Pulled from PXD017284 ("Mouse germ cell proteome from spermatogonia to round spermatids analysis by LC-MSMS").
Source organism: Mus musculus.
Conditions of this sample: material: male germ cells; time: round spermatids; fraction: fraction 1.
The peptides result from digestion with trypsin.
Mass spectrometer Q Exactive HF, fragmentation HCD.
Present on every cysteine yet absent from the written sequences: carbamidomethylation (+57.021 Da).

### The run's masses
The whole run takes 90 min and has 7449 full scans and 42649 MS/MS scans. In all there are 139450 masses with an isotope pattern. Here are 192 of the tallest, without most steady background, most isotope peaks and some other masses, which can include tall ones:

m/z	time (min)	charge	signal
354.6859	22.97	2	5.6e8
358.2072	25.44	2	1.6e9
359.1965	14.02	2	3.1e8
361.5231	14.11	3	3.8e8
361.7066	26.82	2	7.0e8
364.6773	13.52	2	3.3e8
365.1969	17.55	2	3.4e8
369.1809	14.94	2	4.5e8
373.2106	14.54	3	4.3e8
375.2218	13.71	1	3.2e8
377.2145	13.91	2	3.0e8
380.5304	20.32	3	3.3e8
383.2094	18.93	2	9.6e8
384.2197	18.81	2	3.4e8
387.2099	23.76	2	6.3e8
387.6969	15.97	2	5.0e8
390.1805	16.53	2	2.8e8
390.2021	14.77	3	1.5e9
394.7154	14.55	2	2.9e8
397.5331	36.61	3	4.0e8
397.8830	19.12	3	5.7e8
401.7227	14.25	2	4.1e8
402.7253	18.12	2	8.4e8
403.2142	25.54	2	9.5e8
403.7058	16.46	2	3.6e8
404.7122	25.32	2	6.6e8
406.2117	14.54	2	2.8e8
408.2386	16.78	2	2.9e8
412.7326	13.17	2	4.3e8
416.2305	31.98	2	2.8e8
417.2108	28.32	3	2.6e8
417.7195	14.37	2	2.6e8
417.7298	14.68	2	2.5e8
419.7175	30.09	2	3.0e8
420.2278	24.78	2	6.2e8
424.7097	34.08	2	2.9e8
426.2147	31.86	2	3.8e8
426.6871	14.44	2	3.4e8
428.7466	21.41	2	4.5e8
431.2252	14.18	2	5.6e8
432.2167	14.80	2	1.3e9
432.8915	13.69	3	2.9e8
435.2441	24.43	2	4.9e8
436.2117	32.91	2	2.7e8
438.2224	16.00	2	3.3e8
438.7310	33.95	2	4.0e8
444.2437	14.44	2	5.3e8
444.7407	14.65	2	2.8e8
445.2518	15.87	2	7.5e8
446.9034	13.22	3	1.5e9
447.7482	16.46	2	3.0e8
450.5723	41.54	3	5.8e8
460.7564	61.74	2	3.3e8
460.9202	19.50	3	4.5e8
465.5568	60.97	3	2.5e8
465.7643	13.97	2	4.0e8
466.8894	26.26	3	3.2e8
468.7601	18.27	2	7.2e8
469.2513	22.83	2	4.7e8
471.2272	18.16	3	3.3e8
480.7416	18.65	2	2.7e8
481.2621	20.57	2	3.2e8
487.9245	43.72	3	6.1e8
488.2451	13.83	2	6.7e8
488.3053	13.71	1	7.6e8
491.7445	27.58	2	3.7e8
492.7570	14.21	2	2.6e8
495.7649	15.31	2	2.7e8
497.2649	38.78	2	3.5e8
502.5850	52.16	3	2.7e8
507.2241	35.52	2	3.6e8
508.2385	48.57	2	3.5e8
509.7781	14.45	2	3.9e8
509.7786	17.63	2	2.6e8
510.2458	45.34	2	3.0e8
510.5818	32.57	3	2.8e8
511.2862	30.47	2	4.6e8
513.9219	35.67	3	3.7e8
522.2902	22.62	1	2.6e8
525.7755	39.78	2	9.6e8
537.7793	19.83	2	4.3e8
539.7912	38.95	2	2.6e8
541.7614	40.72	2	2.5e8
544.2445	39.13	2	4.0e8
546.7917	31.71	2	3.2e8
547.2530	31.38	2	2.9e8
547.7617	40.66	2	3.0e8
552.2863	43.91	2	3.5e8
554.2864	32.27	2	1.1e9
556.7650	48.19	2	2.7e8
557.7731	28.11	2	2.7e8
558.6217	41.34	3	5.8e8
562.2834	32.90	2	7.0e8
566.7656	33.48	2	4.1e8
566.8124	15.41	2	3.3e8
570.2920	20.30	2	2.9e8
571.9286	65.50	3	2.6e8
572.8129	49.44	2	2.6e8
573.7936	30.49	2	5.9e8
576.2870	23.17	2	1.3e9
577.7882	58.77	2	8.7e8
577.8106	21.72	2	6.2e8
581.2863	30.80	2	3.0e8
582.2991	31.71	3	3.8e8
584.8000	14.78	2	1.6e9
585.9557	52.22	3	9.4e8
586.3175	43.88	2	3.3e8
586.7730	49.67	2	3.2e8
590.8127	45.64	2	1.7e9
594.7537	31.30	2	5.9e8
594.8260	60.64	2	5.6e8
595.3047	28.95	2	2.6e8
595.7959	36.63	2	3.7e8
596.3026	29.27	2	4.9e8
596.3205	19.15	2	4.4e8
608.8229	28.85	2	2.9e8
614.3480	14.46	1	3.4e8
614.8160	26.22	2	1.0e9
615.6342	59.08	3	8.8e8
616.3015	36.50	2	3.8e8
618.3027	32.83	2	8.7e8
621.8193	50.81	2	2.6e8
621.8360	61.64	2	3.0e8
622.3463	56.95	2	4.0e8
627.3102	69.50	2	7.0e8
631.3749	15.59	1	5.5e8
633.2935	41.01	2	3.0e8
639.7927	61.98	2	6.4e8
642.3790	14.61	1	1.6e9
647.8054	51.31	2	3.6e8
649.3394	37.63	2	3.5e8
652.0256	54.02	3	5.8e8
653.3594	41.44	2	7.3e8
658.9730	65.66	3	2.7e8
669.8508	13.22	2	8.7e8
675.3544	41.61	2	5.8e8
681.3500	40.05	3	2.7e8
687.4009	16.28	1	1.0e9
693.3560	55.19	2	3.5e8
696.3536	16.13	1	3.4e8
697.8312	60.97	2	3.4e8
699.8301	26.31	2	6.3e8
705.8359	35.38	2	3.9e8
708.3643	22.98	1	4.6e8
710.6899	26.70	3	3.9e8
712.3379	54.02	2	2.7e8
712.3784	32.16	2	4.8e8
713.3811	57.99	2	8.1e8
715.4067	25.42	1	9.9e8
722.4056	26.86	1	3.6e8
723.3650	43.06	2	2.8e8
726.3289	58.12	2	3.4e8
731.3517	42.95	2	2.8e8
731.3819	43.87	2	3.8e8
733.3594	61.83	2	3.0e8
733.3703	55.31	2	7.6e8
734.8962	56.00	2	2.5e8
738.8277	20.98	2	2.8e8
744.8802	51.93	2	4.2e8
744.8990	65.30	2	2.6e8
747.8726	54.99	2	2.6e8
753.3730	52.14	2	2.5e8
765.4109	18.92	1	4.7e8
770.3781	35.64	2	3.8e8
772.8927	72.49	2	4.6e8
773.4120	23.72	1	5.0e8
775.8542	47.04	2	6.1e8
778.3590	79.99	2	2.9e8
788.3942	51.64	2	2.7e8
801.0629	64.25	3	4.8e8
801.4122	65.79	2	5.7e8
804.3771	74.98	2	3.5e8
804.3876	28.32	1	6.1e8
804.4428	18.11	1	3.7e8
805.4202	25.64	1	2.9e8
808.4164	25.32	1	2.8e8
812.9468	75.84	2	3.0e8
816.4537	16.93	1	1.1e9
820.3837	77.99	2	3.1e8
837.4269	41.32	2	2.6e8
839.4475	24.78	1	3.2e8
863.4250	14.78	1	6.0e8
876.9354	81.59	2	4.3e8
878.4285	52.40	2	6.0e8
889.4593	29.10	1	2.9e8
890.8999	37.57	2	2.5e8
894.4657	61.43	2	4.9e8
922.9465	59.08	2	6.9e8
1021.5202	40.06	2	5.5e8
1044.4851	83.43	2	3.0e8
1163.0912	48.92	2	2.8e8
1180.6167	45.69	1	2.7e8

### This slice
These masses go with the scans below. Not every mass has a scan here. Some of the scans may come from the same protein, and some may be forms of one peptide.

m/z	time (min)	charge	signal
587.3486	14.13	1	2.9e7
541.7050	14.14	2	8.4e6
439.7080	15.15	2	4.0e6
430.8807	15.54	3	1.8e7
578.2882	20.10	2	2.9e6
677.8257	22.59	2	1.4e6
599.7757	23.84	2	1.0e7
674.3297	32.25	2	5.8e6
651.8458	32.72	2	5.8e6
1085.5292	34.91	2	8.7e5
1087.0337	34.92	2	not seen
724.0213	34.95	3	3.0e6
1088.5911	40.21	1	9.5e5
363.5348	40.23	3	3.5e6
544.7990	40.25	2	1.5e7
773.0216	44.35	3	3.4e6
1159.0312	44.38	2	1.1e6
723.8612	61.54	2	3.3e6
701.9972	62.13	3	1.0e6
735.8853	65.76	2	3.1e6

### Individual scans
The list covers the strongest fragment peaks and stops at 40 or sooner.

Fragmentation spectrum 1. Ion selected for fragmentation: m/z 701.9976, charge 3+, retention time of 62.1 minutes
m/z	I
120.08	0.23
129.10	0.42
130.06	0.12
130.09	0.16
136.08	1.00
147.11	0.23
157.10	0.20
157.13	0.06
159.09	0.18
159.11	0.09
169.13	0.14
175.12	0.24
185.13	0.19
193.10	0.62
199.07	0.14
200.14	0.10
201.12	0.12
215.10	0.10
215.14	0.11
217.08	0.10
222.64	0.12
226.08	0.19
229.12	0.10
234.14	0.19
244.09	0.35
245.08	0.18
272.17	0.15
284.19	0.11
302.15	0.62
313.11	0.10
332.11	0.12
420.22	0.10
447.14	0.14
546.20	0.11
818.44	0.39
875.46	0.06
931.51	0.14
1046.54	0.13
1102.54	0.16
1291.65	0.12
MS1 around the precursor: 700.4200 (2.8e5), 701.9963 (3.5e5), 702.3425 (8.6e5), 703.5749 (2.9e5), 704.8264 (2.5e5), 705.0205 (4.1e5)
What it could be:
#1 GYNESVYTEDGKLDIWSK [0.60]
#2 something unlisted [0.40]
Protein: Mediator of RNA polymerase II transcription subunit 27 (Med27, Q9DB40), if the peptide is right
Interpreted peaks: 129.10 -> y_1-H2O; 130.09 -> y_1-NH3; 136.08 -> imm. Y; 147.11 -> y_1; 159.09 -> imm. W; 193.10 -> a_2; 234.14 -> y_2; 420.22 -> y_3; 1291.65 -> y_11

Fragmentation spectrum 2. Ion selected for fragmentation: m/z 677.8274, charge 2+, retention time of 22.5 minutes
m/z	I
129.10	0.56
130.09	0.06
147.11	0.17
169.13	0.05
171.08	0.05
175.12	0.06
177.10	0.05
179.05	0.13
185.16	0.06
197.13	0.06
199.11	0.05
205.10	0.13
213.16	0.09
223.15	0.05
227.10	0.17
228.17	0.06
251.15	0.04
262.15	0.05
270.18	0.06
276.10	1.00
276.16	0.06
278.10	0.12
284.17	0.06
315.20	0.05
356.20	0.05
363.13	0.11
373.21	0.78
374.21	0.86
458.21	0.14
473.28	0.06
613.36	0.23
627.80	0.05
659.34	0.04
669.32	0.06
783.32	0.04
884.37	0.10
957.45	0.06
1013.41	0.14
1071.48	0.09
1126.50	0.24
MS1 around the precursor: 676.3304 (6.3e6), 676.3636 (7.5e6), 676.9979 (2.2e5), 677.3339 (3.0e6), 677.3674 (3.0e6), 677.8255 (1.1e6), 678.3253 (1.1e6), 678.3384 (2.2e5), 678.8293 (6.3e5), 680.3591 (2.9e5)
What it could be:
#1 RWN[Deamidated]SLPSDNHK [0.65]
#2 something unlisted [0.35]
Protein: Mitochondrial import receptor subunit TOM34 (Tomm34, Q9CYG7), if the peptide is right
Interpreted peaks: 129.10 -> y_1-H2O; 130.09 -> y_1-NH3; 147.11 -> y_1; 284.17 -> y_2; 458.21 -> b_3; 669.32 -> precursor-NH3++; 957.45 -> b_8; 1071.48 -> b_9

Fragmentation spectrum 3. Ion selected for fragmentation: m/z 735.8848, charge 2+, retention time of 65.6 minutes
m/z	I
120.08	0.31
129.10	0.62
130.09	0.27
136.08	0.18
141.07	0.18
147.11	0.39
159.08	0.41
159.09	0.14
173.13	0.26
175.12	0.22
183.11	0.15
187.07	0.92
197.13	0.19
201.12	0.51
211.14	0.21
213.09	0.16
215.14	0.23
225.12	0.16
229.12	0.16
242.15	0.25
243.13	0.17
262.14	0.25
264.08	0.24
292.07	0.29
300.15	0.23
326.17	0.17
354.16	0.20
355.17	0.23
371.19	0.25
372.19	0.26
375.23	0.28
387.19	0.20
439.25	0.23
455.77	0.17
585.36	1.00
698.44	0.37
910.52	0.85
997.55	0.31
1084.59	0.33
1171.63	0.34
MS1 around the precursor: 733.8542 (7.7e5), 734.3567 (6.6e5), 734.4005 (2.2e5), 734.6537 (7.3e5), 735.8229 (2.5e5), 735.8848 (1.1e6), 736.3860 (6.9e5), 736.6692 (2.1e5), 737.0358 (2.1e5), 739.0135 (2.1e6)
What it could be:
#1 GELSSSPDLPLLDK [0.99]
Protein: Leucine rich repeat containing 37 (Lrrc37, A2A9H6)
Interpreted peaks: 129.10 -> y_1-H2O; 130.09 -> y_1-NH3; 147.11 -> y_1; 159.08 -> a_2; 173.13 -> internal LS-CO; 183.11 -> internal LS-H2O; 187.07 -> b_2; 201.12 -> internal LS; 211.14 -> internal LP; 213.09 -> internal PD; 229.12 -> internal DL; 262.14 -> y_2; 300.15 -> b_3; 326.17 -> internal PDL; 375.23 -> y_3; 387.19 -> b_4; 439.25 -> internal DLPL; 455.77 -> y_8++; 585.36 -> y_5; 698.44 -> y_6; 910.52 -> y_8; 997.55 -> y_9; 1084.59 -> y_10; 1171.63 -> y_11

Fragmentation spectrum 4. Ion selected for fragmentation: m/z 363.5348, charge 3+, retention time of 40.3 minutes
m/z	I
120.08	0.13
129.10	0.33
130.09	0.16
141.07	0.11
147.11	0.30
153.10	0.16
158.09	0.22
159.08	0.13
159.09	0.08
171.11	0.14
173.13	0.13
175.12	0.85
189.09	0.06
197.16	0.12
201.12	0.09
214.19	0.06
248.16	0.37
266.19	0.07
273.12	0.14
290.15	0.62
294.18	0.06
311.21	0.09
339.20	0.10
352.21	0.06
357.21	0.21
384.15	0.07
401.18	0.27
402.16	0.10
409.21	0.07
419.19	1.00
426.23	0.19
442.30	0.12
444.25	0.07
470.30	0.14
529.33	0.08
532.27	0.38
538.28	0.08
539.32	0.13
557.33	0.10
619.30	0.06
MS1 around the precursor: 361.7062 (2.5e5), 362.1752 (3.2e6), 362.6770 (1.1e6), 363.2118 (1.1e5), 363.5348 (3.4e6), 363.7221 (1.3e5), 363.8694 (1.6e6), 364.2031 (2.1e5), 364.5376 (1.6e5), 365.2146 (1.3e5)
What it could be:
#1 KLDLSLEDR [0.99]
Protein: DNA repair protein XRCC1 (Xrcc1, Q60596)
Interpreted peaks: 158.09 -> y_1-NH3; 173.13 -> internal LS-CO; 175.12 -> y_1; 201.12 -> internal LS; 214.19 -> a_2; 273.12 -> y_2-NH3; 290.15 -> y_2; 339.20 -> b_3-H2O; 357.21 -> b_3; 401.18 -> y_3-H2O; 402.16 -> y_3-NH3; 419.19 -> y_3; 442.30 -> a_4; 470.30 -> b_4; 529.33 -> a_5; 532.27 -> y_4; 539.32 -> b_5-H2O; 557.33 -> b_5; 619.30 -> y_5

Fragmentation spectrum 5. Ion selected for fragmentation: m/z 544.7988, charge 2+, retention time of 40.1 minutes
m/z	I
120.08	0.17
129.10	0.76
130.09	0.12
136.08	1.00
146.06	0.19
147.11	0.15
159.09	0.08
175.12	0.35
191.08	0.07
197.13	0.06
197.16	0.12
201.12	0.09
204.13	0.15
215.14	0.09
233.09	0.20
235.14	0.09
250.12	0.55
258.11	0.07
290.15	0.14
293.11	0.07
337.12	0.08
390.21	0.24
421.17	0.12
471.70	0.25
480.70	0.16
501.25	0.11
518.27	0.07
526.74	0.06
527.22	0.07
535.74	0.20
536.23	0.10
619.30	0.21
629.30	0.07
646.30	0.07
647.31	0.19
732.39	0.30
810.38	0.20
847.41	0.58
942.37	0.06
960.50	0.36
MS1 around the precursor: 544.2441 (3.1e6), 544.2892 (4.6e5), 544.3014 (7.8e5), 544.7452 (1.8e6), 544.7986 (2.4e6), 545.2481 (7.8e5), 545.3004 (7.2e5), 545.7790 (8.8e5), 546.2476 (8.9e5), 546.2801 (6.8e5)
The same neutral mass as scan 4, at another charge and at about the same time. The peaks in common include that scan's y_1, y_2 and y_5.
What it could be:
#1 KLDLSLEDR [0.99]
Protein: DNA repair protein XRCC1 (Xrcc1, Q60596)
Interpreted peaks: 175.12 -> y_1; 290.15 -> y_2; 619.30 -> y_5; 732.39 -> y_6; 847.41 -> y_7; 960.50 -> y_8
Probably mixed in: NYYEQWGK [z=2] - 147.11 -> y_1; 204.13 -> y_2; 390.21 -> y_3; 518.27 -> y_4; 647.31 -> y_5; 810.38 -> y_6

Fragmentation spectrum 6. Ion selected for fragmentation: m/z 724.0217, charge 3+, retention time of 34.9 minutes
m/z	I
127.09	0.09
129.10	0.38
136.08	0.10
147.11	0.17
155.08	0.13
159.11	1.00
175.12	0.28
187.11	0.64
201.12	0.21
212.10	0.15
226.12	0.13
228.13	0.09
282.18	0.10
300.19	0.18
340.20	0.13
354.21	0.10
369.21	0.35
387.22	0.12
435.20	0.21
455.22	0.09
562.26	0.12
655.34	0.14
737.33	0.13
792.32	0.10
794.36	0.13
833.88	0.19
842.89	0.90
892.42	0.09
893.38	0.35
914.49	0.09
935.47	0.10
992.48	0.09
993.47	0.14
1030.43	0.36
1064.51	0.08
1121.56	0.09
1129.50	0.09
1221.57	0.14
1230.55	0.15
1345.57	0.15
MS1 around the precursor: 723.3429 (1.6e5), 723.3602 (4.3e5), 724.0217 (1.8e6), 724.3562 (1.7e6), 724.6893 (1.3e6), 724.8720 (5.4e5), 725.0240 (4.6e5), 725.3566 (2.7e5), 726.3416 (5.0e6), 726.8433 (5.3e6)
What it could be:
#1 SVLSVPNKDTVHTQNDMER [0.99]
Protein: Lysine-specific demethylase PHF2 (Phf2, Q9WTU0)
Interpreted peaks: 159.11 -> a_2; 175.12 -> y_1; 187.11 -> b_2; 201.12 -> internal LS; 212.10 -> internal PN; 282.18 -> b_3-H2O; 300.19 -> b_3; 340.20 -> internal PNK; 369.21 -> b_4-H2O; 387.22 -> b_4; 435.20 -> y_3; 455.22 -> internal PNKD; 655.34 -> internal PNKDTV; 737.33 -> y_12++; 794.36 -> y_13++; 833.88 -> y_14-H2O++; 842.89 -> y_14++; 892.42 -> y_15++; 893.38 -> y_7; 992.48 -> y_17++; 1030.43 -> y_8; 1129.50 -> y_9; 1230.55 -> y_10; 1345.57 -> y_11

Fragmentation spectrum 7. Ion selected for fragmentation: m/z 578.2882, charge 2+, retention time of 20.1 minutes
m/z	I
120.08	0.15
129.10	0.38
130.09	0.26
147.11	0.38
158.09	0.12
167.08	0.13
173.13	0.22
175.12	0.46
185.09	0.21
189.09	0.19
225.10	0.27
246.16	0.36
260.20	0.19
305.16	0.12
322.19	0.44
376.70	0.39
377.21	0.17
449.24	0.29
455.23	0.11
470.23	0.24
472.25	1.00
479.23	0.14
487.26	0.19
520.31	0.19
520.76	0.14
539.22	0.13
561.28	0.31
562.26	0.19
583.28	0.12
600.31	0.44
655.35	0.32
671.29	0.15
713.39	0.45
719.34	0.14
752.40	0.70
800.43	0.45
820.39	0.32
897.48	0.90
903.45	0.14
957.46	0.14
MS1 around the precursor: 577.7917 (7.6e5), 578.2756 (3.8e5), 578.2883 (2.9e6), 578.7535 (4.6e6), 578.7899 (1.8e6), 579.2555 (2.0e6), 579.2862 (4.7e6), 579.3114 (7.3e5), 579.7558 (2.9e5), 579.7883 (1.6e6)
What it could be:
#1 GSNPSLQPEAR [0.99]
Protein: Leucine rich repeat containing 37 (Lrrc37, A2A9H6)
Interpreted peaks: 158.09 -> y_1-NH3; 167.08 -> internal PS-H2O; 175.12 -> y_1; 185.09 -> internal PS; 246.16 -> y_2; 449.24 -> y_8++; 455.23 -> y_4-NH3; 472.25 -> y_4; 583.28 -> y_5-NH3; 600.31 -> y_5; 713.39 -> y_6; 800.43 -> y_7; 897.48 -> y_8

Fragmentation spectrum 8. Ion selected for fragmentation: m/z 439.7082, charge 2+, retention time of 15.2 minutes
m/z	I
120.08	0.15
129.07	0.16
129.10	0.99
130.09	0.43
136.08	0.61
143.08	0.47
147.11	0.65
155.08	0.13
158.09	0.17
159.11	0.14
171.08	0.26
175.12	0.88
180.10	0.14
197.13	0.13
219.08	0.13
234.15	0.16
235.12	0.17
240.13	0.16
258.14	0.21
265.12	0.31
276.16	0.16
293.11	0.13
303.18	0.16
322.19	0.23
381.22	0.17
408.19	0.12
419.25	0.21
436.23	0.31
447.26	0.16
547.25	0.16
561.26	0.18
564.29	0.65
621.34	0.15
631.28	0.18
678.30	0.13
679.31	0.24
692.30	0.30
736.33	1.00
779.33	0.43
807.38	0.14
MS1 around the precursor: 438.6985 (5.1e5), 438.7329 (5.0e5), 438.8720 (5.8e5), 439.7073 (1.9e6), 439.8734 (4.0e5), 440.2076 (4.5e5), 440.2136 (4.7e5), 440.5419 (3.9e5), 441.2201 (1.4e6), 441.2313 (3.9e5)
What it could be:
#1 AAGN[Deamidated]QNFR [0.99]
Protein: Mitochondrial import receptor subunit TOM34 (Tomm34, Q9CYG7)
Interpreted peaks: 120.08 -> imm. F; 143.08 -> b_2; 158.09 -> y_1-NH3; 175.12 -> y_1; 322.19 -> y_2; 436.23 -> y_3; 564.29 -> y_4; 679.31 -> y_5; 736.33 -> y_6; 807.38 -> y_7

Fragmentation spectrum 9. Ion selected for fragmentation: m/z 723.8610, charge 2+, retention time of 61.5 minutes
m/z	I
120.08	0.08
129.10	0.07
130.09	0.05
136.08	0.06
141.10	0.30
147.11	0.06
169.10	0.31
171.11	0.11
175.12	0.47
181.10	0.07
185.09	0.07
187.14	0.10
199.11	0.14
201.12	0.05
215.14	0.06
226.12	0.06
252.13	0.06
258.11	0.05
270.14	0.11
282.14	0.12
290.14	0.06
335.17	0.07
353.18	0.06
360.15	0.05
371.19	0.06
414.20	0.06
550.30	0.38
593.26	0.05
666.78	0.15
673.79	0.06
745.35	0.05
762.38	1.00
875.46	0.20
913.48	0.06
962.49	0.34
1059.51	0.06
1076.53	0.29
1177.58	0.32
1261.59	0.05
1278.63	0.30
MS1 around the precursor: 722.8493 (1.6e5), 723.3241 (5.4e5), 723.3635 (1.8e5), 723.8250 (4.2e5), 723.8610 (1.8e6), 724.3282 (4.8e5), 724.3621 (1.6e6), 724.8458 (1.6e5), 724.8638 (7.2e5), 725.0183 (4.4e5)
What it could be:
#1 APTTNSLPDFIDR [0.99]
Protein: Leucine rich repeat containing 37 (Lrrc37, A2A9H6)
Interpreted peaks: 120.08 -> imm. F; 141.10 -> a_2; 169.10 -> b_2; 171.11 -> internal PT-CO; 175.12 -> y_1; 181.10 -> internal PT-H2O; 199.11 -> internal PT; 201.12 -> internal SL; 252.13 -> b_3-H2O; 270.14 -> b_3; 290.14 -> y_2; 353.18 -> b_4-H2O; 360.15 -> internal PDF; 371.19 -> b_4; 414.20 -> internal PTTN; 550.30 -> y_4; 745.35 -> y_6-NH3; 762.38 -> y_6; 875.46 -> y_7; 962.49 -> y_8; 1059.51 -> y_9-NH3; 1076.53 -> y_9; 1177.58 -> y_10; 1261.59 -> y_11-NH3; 1278.63 -> y_11

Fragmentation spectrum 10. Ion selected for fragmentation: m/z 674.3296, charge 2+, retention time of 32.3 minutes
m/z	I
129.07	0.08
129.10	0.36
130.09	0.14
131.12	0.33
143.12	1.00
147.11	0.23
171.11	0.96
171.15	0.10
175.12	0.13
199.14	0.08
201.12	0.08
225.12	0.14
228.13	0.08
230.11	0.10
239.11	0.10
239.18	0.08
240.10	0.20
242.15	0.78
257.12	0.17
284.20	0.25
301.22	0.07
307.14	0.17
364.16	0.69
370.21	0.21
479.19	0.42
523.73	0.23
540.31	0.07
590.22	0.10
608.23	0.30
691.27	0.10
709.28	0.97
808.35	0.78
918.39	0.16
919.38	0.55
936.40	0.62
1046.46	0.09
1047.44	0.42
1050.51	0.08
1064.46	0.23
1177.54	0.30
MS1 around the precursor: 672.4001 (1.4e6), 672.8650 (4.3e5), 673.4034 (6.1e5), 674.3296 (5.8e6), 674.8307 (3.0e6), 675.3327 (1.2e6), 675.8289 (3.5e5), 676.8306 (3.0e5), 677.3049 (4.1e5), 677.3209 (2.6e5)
What it could be:
#1 AVLQQVTEDGCK [0.99]
Protein: Probable arginine--tRNA ligase, mitochondrial (Rars2, Q3U186)
Interpreted peaks: 129.10 -> y_1-H2O; 130.09 -> y_1-NH3; 143.12 -> a_2; 147.11 -> y_1; 171.11 -> b_2; 201.12 -> internal VT; 228.13 -> internal QV; 242.15 -> internal LQ; 257.12 -> internal QQ; 284.20 -> b_3; 307.14 -> y_2; 364.16 -> y_3; 370.21 -> internal LQQ; 479.19 -> y_4; 523.73 -> y_9-H2O++; 540.31 -> b_5; 590.22 -> y_5-H2O; 608.23 -> y_5; 691.27 -> y_6-H2O; 709.28 -> y_6; 808.35 -> y_7; 918.39 -> y_8-H2O; 919.38 -> y_8-NH3; 936.40 -> y_8; 1046.46 -> y_9-H2O; 1047.44 -> y_9-NH3; 1064.46 -> y_9; 1177.54 -> y_10

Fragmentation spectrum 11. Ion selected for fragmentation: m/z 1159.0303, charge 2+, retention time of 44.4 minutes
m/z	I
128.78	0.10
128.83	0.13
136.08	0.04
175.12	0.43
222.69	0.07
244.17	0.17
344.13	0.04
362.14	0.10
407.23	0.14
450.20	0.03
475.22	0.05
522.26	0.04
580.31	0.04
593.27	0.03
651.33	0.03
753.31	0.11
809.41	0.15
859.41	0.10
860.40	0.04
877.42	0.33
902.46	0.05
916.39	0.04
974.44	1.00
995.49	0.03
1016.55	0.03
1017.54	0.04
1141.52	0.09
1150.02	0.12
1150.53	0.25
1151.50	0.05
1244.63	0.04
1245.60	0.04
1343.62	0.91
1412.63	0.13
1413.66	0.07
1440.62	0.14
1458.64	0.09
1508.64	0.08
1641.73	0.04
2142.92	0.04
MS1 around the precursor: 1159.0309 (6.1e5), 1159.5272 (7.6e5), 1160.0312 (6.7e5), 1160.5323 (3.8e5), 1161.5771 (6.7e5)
What it could be:
#1 AAGNQNFRN[Deamidated]GQYGEASALYER [0.90]
Protein: Mitochondrial import receptor subunit TOM34 (Tomm34, Q9CYG7)
Interpreted peaks: 136.08 -> imm. Y; 175.12 -> y_1; 450.20 -> y_3-NH3; 580.31 -> y_4; 651.33 -> y_5; 809.41 -> y_7; 859.41 -> b_8; 974.44 -> b_9; 995.49 -> y_9; 1141.52 -> b_11-H2O; 1150.02 -> precursor-H2O++; 1150.53 -> precursor-NH3++; 1343.62 -> y_12; 1440.62 -> y_13-H2O; 1458.64 -> y_13; 1508.64 -> b_14; 2142.92 -> b_20

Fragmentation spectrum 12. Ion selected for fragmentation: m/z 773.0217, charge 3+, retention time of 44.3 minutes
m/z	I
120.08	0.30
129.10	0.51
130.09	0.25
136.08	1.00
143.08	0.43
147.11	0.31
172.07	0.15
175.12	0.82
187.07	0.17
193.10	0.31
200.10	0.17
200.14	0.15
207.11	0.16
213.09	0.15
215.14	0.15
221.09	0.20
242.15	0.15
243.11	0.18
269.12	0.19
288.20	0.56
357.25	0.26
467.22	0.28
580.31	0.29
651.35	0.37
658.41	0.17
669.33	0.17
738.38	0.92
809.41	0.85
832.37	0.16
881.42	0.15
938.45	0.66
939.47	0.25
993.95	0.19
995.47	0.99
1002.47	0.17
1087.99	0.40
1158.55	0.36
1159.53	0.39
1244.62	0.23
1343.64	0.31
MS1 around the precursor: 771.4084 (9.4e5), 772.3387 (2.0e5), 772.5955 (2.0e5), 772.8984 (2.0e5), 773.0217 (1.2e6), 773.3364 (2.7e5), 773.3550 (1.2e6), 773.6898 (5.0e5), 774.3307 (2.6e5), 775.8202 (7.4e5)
The same neutral mass as scan 11, at another charge and at about the same time. Shared peaks include scan 11's y_1, y_4, y_5, y_7, y_9 and y_12.
What it could be:
#1 AAGNQNFRN[Deamidated]GQYGEASALYER [0.90]
Protein: Mitochondrial import receptor subunit TOM34 (Tomm34, Q9CYG7)
Interpreted peaks: 120.08 -> imm. F; 136.08 -> imm. Y; 143.08 -> b_2; 172.07 -> internal GN; 175.12 -> y_1; 187.07 -> internal GE; 193.10 -> internal YG-CO; 200.10 -> b_3; 221.09 -> internal YG; 243.11 -> internal NQ; 467.22 -> y_3; 580.31 -> y_4; 651.35 -> y_5; 738.38 -> y_6; 809.41 -> y_7; 881.42 -> y_15++; 938.45 -> y_8; 993.95 -> y_17-NH3++; 995.47 -> y_9; 1002.47 -> y_17++; 1087.99 -> y_19++; 1158.55 -> y_10; 1159.53 -> b_11; 1343.64 -> y_12

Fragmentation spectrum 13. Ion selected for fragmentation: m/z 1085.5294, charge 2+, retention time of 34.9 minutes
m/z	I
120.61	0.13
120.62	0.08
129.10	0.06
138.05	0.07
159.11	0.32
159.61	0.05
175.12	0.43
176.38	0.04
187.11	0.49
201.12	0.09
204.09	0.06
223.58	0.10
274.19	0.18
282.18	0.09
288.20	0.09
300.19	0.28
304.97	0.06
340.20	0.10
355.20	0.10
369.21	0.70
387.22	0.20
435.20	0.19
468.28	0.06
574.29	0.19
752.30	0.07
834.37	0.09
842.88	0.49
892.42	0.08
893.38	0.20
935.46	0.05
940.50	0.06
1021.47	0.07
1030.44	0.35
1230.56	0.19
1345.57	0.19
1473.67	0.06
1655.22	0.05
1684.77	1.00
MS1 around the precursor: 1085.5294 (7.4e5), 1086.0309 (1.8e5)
The same neutral mass as scan 6, in a different charge state and at about the same time. Recurring here: that scan's y_1, y_3, y_7, y_8, y_10, y_11, y_14++ and y_15++.
What it could be:
#1 SVLSVPNKDTVHTQNDMER [0.99]
Protein: Lysine-specific demethylase PHF2 (Phf2, Q9WTU0)
Interpreted peaks: 159.11 -> a_2; 175.12 -> y_1; 187.11 -> b_2; 201.12 -> internal LS; 282.18 -> b_3-H2O; 300.19 -> b_3; 340.20 -> internal PNK; 369.21 -> b_4-H2O; 387.22 -> b_4; 435.20 -> y_3; 468.28 -> b_5-H2O; 834.37 -> y_14-NH3++; 842.88 -> y_14++; 892.42 -> y_15++; 893.38 -> y_7; 940.50 -> b_9; 1030.44 -> y_8; 1230.56 -> y_10; 1345.57 -> y_11; 1473.67 -> y_12; 1684.77 -> y_14

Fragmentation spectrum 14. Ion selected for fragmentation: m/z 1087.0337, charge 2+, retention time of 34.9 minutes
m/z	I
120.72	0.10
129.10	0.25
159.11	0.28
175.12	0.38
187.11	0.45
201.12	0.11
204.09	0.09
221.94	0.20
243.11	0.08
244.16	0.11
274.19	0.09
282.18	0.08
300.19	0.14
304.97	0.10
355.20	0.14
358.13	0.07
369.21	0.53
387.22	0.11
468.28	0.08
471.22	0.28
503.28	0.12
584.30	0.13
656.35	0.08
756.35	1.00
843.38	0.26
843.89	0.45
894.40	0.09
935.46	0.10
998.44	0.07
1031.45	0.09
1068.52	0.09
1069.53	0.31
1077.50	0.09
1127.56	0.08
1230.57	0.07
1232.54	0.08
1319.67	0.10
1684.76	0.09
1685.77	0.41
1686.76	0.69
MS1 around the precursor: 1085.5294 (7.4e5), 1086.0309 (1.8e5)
What it could be:
#1 SVLSVPNKDTVHTQNDMER picked at isotope +3 [0.40]
#2 SVLSVPN[Deamidated]KDTVHTQNDMER picked at isotope +2 [0.20]
#3 SVLSVPNKDTVHTQN[Deamidated]DMER picked at isotope +2 [0.15]
#4 SVLSVPNKDTVHTQ[Deamidated]NDMER picked at isotope +2 [0.05]
#5 something unlisted [0.20]
Protein: Lysine-specific demethylase PHF2 (Phf2, Q9WTU0)
Interpreted peaks, assuming the first: 159.11 -> a_2; 175.12 -> y_1; 187.11 -> b_2; 282.18 -> b_3-H2O; 300.19 -> b_3; 358.13 -> internal QND; 369.21 -> b_4-H2O; 387.22 -> b_4; 468.28 -> b_5-H2O; 1684.76 -> y_14

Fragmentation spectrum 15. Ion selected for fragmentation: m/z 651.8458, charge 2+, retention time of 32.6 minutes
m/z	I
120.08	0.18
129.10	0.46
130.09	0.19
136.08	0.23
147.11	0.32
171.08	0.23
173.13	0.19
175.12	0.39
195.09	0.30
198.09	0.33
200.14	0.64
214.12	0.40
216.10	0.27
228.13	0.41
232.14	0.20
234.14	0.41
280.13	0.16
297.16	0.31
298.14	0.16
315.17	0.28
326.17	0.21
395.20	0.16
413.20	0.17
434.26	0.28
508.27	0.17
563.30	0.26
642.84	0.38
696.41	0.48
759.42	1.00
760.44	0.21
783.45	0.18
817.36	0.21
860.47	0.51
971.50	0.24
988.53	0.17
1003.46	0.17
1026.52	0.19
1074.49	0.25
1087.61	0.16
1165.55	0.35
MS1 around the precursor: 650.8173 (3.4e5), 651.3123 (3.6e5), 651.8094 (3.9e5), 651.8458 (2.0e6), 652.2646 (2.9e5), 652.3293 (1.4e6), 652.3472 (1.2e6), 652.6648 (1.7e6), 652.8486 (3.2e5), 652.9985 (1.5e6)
What it could be:
#1 QSVQTPVESISK [0.99]
Protein: Leucine rich repeat containing 37 (Lrrc37, A2A9H6)
Interpreted peaks: 129.10 -> y_1-H2O; 130.09 -> y_1-NH3; 147.11 -> y_1; 198.09 -> b_2-H2O; 200.14 -> internal VQ-CO; 216.10 -> b_2; 228.13 -> internal VQ; 234.14 -> y_2; 297.16 -> b_3-H2O; 298.14 -> b_3-NH3; 315.17 -> b_3; 326.17 -> internal PVE; 413.20 -> internal PVES; 434.26 -> y_4; 563.30 -> y_5; 642.84 -> precursor-H2O++; 759.42 -> y_7; 860.47 -> y_8; 971.50 -> y_9-NH3; 988.53 -> y_9; 1087.61 -> y_10

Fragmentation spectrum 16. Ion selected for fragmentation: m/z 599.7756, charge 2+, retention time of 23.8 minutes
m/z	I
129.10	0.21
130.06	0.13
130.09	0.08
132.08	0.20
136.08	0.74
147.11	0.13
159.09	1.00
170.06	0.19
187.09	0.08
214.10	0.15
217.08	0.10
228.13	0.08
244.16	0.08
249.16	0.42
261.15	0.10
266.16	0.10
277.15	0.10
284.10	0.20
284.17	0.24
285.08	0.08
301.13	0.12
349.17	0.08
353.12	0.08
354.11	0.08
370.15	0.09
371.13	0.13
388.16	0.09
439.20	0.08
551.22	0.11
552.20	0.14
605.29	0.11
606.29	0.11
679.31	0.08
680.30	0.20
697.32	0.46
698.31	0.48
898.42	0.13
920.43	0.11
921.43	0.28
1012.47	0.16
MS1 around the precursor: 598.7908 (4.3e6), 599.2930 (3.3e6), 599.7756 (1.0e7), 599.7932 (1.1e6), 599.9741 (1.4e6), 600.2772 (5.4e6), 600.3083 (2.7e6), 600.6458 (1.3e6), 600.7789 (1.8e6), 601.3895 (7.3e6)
What it could be:
#1 WNSLPSDN[Deamidated]HK [0.55]
#2 something unlisted [0.45]
Protein: Mitochondrial import receptor subunit TOM34 (Tomm34, Q9CYG7), if the peptide is right
Interpreted peaks: 129.10 -> y_1-H2O; 130.09 -> y_1-NH3; 147.11 -> y_1; 159.09 -> imm. W; 266.16 -> y_2-H2O; 284.10 -> b_2-NH3; 284.17 -> y_2; 301.13 -> b_2; 370.15 -> b_3-H2O; 371.13 -> b_3-NH3; 388.16 -> b_3; 552.20 -> internal PSDN[Deamidated]H; 680.30 -> y_6-H2O; 698.31 -> y_6; 898.42 -> y_8; 1012.47 -> y_9

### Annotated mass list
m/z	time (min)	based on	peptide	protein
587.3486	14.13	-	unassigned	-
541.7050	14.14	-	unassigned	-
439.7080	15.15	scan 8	AAGN[Deamidated]QNFR	Tomm34
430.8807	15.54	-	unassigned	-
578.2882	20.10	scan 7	GSNPSLQPEAR	Lrrc37
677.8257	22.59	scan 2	RWN[Deamidated]SLPSDNHK (uncertain)	Tomm34, if the peptide is right
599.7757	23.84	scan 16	WNSLPSDN[Deamidated]HK (uncertain)	Tomm34, if the peptide is right
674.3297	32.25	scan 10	AVLQQVTEDGCK	Rars2
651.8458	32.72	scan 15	QSVQTPVESISK	Lrrc37
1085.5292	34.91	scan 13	SVLSVPNKDTVHTQNDMER	Phf2
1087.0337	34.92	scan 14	SVLSVPNKDTVHTQNDMER picked at isotope +3 (uncertain)	Phf2
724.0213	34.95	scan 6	SVLSVPNKDTVHTQNDMER	Phf2
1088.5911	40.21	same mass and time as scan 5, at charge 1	KLDLSLEDR	Xrcc1
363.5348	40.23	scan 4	KLDLSLEDR	Xrcc1
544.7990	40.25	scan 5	KLDLSLEDR	Xrcc1
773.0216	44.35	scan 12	AAGNQNFRN[Deamidated]GQYGEASALYER	Tomm34
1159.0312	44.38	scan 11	AAGNQNFRN[Deamidated]GQYGEASALYER	Tomm34
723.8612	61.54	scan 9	APTTNSLPDFIDR	Lrrc37
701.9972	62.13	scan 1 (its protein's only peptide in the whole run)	GYNESVYTEDGKLDIWSK (uncertain)	Med27, if the peptide is right (rests on one peptide)
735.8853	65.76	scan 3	GELSSSPDLPLLDK	Lrrc37

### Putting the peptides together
- Scans 3, 7, 9 and 15: 4 peptides of Leucine rich repeat containing 37 (Lrrc37, A2A9H6). These scans cover residues 3166-3177, 3218-3244 and 3267-3277 of its 3643 residues.
- Scans 8, 11 and 12: 2 peptides of Mitochondrial import receptor subunit TOM34 (Tomm34, Q9CYG7). These scans cover residues 14-34 of its 309 residues. Scans 2 and 16 may belong here too.